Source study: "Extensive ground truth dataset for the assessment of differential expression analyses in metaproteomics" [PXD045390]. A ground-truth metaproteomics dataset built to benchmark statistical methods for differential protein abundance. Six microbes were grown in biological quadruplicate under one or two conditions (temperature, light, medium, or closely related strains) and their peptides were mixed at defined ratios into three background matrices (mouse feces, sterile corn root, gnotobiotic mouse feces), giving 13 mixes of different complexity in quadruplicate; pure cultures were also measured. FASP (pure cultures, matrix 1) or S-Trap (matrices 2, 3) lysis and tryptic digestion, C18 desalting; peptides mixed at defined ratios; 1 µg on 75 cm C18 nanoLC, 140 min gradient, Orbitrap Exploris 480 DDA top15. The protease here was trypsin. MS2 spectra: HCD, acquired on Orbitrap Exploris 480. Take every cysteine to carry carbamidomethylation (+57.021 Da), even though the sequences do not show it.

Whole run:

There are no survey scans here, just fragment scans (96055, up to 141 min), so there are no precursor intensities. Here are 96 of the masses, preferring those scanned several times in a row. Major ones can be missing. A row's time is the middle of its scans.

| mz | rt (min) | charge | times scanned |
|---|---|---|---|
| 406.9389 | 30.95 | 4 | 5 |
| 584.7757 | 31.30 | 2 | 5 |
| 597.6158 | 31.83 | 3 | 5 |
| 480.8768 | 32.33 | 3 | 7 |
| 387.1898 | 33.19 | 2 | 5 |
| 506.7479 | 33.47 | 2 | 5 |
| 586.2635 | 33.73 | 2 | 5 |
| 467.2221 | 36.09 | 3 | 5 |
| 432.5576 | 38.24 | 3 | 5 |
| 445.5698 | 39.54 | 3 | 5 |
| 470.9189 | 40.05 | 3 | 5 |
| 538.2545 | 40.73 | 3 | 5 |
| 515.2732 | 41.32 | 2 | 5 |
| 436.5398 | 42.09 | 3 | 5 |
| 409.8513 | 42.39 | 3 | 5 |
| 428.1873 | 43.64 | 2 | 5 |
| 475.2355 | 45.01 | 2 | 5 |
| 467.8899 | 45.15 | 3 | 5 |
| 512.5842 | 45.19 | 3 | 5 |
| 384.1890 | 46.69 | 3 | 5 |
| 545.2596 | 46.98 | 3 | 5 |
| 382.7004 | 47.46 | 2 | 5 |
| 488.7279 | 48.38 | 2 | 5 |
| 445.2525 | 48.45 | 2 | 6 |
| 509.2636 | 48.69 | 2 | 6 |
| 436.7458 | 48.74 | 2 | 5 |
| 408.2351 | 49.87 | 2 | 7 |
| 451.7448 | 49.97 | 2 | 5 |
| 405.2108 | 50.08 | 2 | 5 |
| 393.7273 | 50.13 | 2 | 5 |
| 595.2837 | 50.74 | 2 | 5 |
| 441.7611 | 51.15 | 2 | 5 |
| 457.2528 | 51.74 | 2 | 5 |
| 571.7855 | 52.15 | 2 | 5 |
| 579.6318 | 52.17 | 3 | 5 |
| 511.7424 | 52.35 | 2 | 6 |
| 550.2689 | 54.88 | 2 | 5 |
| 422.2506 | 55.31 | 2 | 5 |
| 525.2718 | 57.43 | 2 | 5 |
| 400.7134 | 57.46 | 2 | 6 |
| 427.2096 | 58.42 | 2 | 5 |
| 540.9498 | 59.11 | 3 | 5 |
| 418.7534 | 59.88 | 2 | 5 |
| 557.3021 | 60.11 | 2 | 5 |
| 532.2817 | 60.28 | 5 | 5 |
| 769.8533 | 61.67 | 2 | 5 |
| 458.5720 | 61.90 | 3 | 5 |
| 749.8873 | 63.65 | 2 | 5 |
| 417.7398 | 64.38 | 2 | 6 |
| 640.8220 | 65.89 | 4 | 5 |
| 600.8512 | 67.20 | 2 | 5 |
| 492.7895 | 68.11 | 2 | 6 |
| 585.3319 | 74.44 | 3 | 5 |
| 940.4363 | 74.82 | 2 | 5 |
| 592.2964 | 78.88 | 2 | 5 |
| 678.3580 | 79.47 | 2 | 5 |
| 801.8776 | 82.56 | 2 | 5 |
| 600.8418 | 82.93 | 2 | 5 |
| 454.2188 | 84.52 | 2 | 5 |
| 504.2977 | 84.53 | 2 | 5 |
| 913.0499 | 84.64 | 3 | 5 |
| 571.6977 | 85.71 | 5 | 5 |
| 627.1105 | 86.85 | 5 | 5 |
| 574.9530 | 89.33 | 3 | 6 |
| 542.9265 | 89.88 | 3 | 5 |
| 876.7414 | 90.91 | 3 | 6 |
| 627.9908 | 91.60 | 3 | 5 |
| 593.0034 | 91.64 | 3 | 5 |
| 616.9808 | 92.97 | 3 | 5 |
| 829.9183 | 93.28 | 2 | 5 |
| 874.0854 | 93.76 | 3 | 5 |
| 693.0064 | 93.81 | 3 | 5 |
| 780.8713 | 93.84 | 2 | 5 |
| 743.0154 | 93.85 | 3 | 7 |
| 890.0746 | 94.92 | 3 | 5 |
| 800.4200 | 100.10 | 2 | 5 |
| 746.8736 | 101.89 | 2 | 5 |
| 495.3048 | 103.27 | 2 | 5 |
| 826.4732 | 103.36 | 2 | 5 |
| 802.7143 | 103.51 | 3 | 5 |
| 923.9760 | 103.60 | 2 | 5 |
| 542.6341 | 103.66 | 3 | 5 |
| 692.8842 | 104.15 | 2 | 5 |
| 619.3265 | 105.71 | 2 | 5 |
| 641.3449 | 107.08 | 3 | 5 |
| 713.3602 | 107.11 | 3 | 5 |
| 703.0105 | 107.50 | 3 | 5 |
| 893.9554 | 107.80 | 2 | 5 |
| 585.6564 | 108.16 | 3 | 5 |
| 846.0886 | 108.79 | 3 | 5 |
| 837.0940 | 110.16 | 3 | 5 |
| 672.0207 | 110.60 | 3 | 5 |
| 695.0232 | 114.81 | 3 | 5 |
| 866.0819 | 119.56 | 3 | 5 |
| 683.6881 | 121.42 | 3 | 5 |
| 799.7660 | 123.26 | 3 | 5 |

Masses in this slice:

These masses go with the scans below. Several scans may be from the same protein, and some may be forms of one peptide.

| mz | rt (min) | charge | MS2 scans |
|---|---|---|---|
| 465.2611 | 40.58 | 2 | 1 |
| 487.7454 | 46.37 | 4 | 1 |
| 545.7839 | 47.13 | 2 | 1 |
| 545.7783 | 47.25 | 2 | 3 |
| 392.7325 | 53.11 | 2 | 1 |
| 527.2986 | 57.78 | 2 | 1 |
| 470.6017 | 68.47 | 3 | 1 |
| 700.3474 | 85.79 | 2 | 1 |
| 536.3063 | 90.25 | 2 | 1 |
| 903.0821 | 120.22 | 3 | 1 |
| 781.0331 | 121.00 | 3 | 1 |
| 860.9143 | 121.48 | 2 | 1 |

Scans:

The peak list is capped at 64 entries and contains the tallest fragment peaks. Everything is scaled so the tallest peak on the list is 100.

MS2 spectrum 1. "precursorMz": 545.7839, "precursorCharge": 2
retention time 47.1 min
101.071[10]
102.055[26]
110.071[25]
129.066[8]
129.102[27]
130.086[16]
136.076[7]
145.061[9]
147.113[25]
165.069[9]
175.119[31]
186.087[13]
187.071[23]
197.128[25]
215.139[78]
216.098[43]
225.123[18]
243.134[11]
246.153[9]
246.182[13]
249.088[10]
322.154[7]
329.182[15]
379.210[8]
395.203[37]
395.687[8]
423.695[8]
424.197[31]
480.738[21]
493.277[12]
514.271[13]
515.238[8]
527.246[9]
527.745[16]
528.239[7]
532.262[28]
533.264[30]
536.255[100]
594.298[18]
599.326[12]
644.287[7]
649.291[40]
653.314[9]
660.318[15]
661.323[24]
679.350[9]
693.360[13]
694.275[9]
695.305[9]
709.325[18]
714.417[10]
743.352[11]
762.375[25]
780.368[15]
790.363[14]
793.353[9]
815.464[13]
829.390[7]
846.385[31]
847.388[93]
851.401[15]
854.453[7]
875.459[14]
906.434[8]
Fragment matches:
175.119: y1
246.153: y2
649.291: y6
762.375: y7
875.459: y8
216.098: b2
329.182: b3
Suggested sequence: TNLLSNSDAR - fairly high

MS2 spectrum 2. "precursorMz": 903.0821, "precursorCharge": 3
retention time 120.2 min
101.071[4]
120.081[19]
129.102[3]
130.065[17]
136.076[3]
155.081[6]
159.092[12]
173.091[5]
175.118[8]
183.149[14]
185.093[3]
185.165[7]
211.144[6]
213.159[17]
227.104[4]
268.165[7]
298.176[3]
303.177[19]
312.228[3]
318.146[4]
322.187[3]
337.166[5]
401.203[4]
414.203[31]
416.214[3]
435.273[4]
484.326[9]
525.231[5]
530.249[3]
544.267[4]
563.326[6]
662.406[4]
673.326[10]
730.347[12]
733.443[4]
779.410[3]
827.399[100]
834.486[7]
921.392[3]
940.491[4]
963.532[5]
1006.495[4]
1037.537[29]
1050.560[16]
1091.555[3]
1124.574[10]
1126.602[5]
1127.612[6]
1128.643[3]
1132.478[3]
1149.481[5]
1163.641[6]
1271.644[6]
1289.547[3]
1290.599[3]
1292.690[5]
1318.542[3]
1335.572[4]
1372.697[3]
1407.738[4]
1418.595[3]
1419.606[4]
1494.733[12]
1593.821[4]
Fragment matches:
175.118: y1
303.177: y2
673.326: y6
337.166: y6²⁺
730.347: y7
827.399: y8
414.203: y8²⁺
940.491: y9
1037.537: y10
1124.574: y11
1271.644: y12
1372.697: y13
173.091: b2
401.203: b4
530.249: b5
921.392: b8
1149.481: b10
1335.572: b11
155.081: b2-H2O
268.165: b3-H2O
1318.542: b11-NH3
1418.595: b12-H2O
183.149: int PI-CO
185.093: int SP
211.144: int PI
298.176: int SPI
525.231: int PGPSAD
101.071: Imm-Q
120.081: Imm-F
159.092: Imm-W
1419.606: b12-H2O M+1
Suggested sequence: ATLDEDEFNNWTFSPIPGPSADQR - high
Probable second peptide in the scan: VLVSDELSETAVQIFR [z=2] - b2 213.159, b3 312.228, y2 322.187, y3 435.273, y4 563.326, y7 834.486, y8 963.532, y9 1050.560, y10 1163.641, y11 1292.690, y14 1593.821

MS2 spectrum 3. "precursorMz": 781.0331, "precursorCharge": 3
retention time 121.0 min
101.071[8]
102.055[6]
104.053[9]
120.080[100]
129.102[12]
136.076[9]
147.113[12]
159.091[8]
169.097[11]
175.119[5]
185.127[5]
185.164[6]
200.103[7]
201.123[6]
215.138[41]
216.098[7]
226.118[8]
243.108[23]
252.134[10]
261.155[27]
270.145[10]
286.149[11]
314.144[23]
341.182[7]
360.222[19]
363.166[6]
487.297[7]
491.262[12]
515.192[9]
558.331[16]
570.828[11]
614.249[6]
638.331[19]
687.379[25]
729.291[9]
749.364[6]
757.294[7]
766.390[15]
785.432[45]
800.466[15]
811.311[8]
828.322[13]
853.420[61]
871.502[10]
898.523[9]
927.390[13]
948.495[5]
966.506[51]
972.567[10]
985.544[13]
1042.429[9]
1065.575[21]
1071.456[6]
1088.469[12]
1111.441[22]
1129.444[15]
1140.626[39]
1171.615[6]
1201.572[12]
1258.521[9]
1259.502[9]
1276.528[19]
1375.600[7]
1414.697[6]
Fragment matches:
147.113: y1
261.155: y2
360.222: y3
491.262: y4
638.331: y5
766.390: y6
853.420: y7
966.506: y8
1065.575: y9
1414.697: y12
243.108: b3
314.144: b4
757.294: b8
828.322: b9
927.390: b10
1042.429: b11
1129.444: b12
1276.528: b13
1375.600: b14
129.102: y1-H2O
749.364: y6-NH3
948.495: y8-H2O
811.311: b9-NH3
1111.441: b12-H2O
1258.521: b13-H2O
1259.502: b13-NH3
101.071: a2
286.149: a4
729.291: a8
169.097: int AP
201.123: int LS
216.098: int SQ
363.166: int SQF
515.192: int PDCAA
104.053: Imm-M
120.080: Imm-F
Suggested sequence: AGNAPDCAAVDSFVLSQFMVNK - high
Probable second peptide in the scan: WSAIEAQNMGIPATAIEAAVAAR [z=3] - y1 175.119, y5 487.297, y6 558.331, y7 687.379, y9 871.502, y12 1140.626

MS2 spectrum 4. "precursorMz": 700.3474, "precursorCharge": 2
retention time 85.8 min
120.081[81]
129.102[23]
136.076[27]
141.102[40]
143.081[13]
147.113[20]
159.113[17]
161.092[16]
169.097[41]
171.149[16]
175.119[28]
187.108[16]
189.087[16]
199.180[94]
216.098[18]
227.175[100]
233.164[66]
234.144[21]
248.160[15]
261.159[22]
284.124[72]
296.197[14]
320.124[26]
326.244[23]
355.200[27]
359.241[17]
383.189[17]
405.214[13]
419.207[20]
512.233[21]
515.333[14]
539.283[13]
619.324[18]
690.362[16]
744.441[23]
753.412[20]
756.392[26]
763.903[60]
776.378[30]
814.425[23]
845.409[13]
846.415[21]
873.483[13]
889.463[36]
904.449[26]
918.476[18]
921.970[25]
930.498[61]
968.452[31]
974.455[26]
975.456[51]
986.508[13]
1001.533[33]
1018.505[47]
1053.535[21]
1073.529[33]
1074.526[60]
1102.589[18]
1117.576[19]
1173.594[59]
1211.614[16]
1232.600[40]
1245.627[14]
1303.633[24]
Fragment matches:
147.113: y1
234.144: y2
539.283: y5
753.412: y7
1053.535: y10
1211.614: y12
189.087: b2
129.102: y1-H2O
161.092: a2
120.081: Imm-F
Suggested sequence: STGTGGWTIASFSK - fairly high
Probable second peptide in the scan: FDGIDYATVPM[+15.9949]R [z=2] - y1 175.119, b3 320.124, y3 419.207, y5 619.324, y6 690.362, y8 968.452

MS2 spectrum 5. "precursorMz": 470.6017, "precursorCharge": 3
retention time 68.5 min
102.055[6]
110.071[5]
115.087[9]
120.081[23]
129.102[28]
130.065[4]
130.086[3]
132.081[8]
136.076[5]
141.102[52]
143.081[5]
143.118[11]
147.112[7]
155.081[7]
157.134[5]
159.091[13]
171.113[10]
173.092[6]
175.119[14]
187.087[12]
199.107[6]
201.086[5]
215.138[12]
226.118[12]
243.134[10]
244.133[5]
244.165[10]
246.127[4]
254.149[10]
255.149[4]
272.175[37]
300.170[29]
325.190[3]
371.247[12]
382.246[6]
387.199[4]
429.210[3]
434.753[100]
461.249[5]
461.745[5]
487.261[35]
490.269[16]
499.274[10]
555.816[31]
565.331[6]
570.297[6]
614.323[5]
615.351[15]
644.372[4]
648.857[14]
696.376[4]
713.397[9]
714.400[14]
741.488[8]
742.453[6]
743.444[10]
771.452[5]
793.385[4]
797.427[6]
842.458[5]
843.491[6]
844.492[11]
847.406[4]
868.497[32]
Fragment matches:
175.119: y1
487.261: y5
244.133: y5²⁺
615.351: y6
771.452: y8
868.497: y9
434.753: y9²⁺
499.274: y10²⁺
555.816: y11²⁺
648.857: y12²⁺
300.170: b2
696.376: b6
490.269: y10-H2O²⁺
272.175: a2
155.081: int PG
215.138: int LE-CO
243.134: int LE
254.149: int PGV
382.246: int PGVK
429.210: int WLE
102.055: Imm-E
159.091: Imm-W
Suggested sequence: LWLEPGVKPSAGR - high

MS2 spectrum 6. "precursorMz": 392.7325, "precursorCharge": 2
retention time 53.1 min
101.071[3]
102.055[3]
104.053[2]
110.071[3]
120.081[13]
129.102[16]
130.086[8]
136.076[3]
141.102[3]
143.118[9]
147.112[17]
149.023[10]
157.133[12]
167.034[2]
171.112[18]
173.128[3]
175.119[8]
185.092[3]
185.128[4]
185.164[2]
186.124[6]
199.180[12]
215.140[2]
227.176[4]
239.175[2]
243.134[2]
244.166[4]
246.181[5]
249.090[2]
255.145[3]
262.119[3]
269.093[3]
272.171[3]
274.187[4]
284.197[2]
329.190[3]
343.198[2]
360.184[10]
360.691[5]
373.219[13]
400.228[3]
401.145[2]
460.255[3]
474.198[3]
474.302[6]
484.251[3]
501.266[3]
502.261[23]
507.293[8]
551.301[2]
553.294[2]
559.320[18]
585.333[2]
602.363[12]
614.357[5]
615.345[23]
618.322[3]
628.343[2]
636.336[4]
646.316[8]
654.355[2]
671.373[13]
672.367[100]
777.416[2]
Fragment matches:
147.112: y1
244.166: y2
501.266: y5
614.357: y6
671.373: y7
171.112: b2
284.197: b3
129.102: y1-H2O
130.086: y1-NH3
143.118: a2
Suggested sequence: IGLADAPK - fairly high
Probable second peptide in the scan: IGLETPR [z=2] - y1 175.119, y2 272.171, y3 373.219, y4 502.261, y5 615.345, y6 672.367

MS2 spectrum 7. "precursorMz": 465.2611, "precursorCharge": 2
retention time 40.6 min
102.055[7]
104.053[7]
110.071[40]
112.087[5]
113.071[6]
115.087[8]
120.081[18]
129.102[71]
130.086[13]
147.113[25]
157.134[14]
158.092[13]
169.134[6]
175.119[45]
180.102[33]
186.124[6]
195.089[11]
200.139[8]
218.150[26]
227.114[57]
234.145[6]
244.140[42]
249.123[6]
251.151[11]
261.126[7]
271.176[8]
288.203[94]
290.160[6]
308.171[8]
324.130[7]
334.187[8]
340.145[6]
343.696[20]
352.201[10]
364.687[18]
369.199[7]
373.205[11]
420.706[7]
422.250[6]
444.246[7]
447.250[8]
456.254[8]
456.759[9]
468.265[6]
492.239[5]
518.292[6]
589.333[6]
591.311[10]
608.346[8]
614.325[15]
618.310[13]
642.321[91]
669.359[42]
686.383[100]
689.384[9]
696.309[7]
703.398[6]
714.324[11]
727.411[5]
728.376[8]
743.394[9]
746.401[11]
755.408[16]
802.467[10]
Fragment matches: none
Suggested sequence: no confident match

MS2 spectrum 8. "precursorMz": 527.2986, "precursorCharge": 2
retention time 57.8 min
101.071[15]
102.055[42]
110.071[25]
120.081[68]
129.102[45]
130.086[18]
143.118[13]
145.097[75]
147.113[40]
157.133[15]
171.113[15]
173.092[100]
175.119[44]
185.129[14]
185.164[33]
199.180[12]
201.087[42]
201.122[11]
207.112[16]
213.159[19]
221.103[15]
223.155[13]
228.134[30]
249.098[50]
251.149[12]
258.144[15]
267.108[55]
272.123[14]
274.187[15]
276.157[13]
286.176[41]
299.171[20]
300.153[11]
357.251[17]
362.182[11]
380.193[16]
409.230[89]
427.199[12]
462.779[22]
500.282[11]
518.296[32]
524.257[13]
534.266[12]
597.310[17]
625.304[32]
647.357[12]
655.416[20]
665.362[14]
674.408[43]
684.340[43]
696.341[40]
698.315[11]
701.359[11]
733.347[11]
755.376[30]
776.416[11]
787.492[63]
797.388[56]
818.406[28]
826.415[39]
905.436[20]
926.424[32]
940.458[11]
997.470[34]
Fragment matches:
147.113: y1
276.157: y2
674.408: y6
787.492: y7
462.779: y8²⁺
267.108: b2
380.193: b3
665.362: b6
129.102: y1-H2O
130.086: y1-NH3
258.144: y2-H2O
249.098: b2-H2O
362.182: b3-H2O
534.266: b5-H2O
647.357: b6-H2O
102.055: a1
518.296: prec-H2O²⁺
110.071: Imm-H
Suggested sequence: EHLTALLEK - high
Probable second peptide in the scan: TALVAEAETATDPHR [z=3] - b2 173.092, y1 175.119, b3 286.176, y3 409.230, y4 524.257, y5 625.304, y6 696.341, y7 797.388, y9 997.470

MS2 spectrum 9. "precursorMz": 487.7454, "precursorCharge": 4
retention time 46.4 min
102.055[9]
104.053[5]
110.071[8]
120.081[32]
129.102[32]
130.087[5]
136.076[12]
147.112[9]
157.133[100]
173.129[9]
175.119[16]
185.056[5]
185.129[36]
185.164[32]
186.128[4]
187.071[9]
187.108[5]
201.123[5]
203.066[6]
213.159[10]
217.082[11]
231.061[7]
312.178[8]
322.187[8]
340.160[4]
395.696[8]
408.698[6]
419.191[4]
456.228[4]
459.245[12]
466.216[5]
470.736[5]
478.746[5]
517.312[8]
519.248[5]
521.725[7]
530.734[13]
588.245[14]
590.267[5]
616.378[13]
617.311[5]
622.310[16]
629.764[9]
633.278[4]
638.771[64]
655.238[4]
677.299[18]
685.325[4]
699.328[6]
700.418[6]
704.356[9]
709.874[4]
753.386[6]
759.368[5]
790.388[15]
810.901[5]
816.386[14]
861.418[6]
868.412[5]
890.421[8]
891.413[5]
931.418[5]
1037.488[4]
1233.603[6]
Fragment matches:
147.112: y1
704.356: y6
890.421: y8
1037.488: y9
519.248: y9²⁺
1233.603: y11
617.311: y11²⁺
709.874: y13²⁺
753.386: y14²⁺
810.901: y15²⁺
868.412: y16²⁺
213.159: b2
129.102: y1-H2O
130.087: y1-NH3
185.164: a2
102.055: Imm-E
120.081: Imm-F
Suggested sequence: LVDDSGKPVFGEGENKEK - high

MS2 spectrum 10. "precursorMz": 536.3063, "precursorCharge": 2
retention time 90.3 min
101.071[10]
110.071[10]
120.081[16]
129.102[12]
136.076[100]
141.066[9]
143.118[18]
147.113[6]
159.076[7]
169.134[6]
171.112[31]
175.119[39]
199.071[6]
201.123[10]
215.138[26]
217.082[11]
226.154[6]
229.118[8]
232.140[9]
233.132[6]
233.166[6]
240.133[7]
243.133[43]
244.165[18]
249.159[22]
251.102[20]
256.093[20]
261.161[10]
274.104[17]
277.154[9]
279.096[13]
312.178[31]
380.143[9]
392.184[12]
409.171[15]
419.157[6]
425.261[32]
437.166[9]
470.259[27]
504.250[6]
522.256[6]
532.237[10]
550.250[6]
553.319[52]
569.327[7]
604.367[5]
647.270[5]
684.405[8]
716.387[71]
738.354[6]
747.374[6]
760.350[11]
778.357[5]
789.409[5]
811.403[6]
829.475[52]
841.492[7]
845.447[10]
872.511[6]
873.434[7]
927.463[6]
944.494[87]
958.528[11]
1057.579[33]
Fragment matches:
147.113: y1
244.165: y2
470.259: y4
569.327: y5
716.387: y6
829.475: y7
958.528: y8
243.133: b2
129.102: y1-H2O
226.154: y2-H2O
215.138: a2
120.081: Imm-F
Suggested sequence: IEIFVPEPK - high
Probable second peptide in the scan: LGTDYIDLYQIHR [z=3] - b2 171.112, y1 175.119, y2 312.178, y3 425.261, b5 550.250, y4 553.319, b7 778.357, y7 944.494, y8 1057.579

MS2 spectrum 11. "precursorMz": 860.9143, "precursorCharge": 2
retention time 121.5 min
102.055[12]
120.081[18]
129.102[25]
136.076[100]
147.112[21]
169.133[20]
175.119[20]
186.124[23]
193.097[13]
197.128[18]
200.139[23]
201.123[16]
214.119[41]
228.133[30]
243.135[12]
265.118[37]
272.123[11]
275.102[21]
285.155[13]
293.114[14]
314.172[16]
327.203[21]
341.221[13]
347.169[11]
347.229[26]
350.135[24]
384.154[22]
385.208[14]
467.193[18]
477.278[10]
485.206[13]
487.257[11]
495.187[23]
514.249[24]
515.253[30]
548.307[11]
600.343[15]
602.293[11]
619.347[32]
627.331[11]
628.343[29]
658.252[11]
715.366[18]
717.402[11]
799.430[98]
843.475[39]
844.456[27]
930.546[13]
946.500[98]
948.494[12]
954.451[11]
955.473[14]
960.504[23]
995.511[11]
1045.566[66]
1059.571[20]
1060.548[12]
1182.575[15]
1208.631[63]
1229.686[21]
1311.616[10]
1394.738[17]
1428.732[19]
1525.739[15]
Fragment matches:
175.119: y1
347.169: y3
799.430: y7
946.500: y8
1045.566: y9
1208.631: y10
293.114: b2
350.135: b3
275.102: b2-H2O
495.187: b4-H2O
658.252: b5-H2O
102.055: a1
265.118: a2
243.135: int LE
384.154: int YGY
120.081: Imm-F
136.076: Imm-Y
Suggested sequence: EYGYYVFPLLEGDR - high

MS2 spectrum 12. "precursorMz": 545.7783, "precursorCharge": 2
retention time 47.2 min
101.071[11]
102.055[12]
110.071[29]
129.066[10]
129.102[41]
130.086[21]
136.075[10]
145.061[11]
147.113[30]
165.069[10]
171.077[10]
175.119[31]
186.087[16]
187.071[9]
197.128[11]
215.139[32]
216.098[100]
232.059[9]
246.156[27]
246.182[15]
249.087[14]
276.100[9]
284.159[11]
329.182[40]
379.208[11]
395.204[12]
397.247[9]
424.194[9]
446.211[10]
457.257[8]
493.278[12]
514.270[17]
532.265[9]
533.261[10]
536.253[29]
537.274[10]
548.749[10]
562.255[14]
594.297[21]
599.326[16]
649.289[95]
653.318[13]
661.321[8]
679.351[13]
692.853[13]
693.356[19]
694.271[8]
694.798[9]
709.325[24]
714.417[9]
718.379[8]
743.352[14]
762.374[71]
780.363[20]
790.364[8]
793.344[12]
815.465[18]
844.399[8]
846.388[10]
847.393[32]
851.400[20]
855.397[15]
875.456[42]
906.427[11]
Same precursor as scan 1 and at about the same time. Recurring here: that scan's b2, b3, y1, y2, y6, y7 and y8.
Fragment matches:
175.119: y1
246.156: y2
562.255: y5
649.289: y6
762.374: y7
875.456: y8
216.098: b2
329.182: b3
Suggested sequence: TNLLSNSDAR - high

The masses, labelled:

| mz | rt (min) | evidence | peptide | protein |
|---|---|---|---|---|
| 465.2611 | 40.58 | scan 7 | unassigned | - |
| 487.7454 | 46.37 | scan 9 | LVDDSGKPVFGEGENKEK | Substrate binding component of ABC transporter (Q1M4A9) |
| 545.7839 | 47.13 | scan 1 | TNLLSNSDAR | Winged helix-turn-helix domain-containing protein (Q1MKK3) |
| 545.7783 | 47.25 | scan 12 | TNLLSNSDAR | Winged helix-turn-helix domain-containing protein (Q1MKK3) |
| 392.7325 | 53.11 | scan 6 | IGLADAPK | Substrate binding component of ABC transporter (Q1M4A9) |
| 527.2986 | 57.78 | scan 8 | EHLTALLEK | Winged helix-turn-helix domain-containing protein (Q1MKK3) |
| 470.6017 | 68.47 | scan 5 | LWLEPGVKPSAGR | Winged helix-turn-helix domain-containing protein (Q1MKK3) |
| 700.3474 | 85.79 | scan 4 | STGTGGWTIASFSK | Substrate binding component of ABC transporter (Q1M4A9) |
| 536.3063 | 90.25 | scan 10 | IEIFVPEPK | Winged helix-turn-helix domain-containing protein (Q1MKK3) |
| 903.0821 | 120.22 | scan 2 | ATLDEDEFNNWTFSPIPGPSADQR | Substrate binding component of ABC transporter (Q1M4A9) |
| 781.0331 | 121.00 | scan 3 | AGNAPDCAAVDSFVLSQFMVNK | Substrate binding component of ABC transporter (Q1M4A9) |
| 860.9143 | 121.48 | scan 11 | EYGYYVFPLLEGDR | Winged helix-turn-helix domain-containing protein (Q1MKK3) |

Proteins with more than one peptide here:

- Scans 1, 5, 8, 10, 11 and 12: 5 peptides of Winged helix-turn-helix domain-containing protein (RL1005, Q1MKK3, Rhizobium johnstonii). These scans cover residues 2-11, 69-77, 312-320, 322-335 and 356-368 of its 396 residues.
- Scans 2, 3, 4, 6 and 9: 5 peptides of Substrate binding component of ABC transporter (pRL120351, Q1M4A9, Rhizobium johnstonii). These scans cover residues 52-59, 119-140, 241-258 and 312-349 of its 452 residues.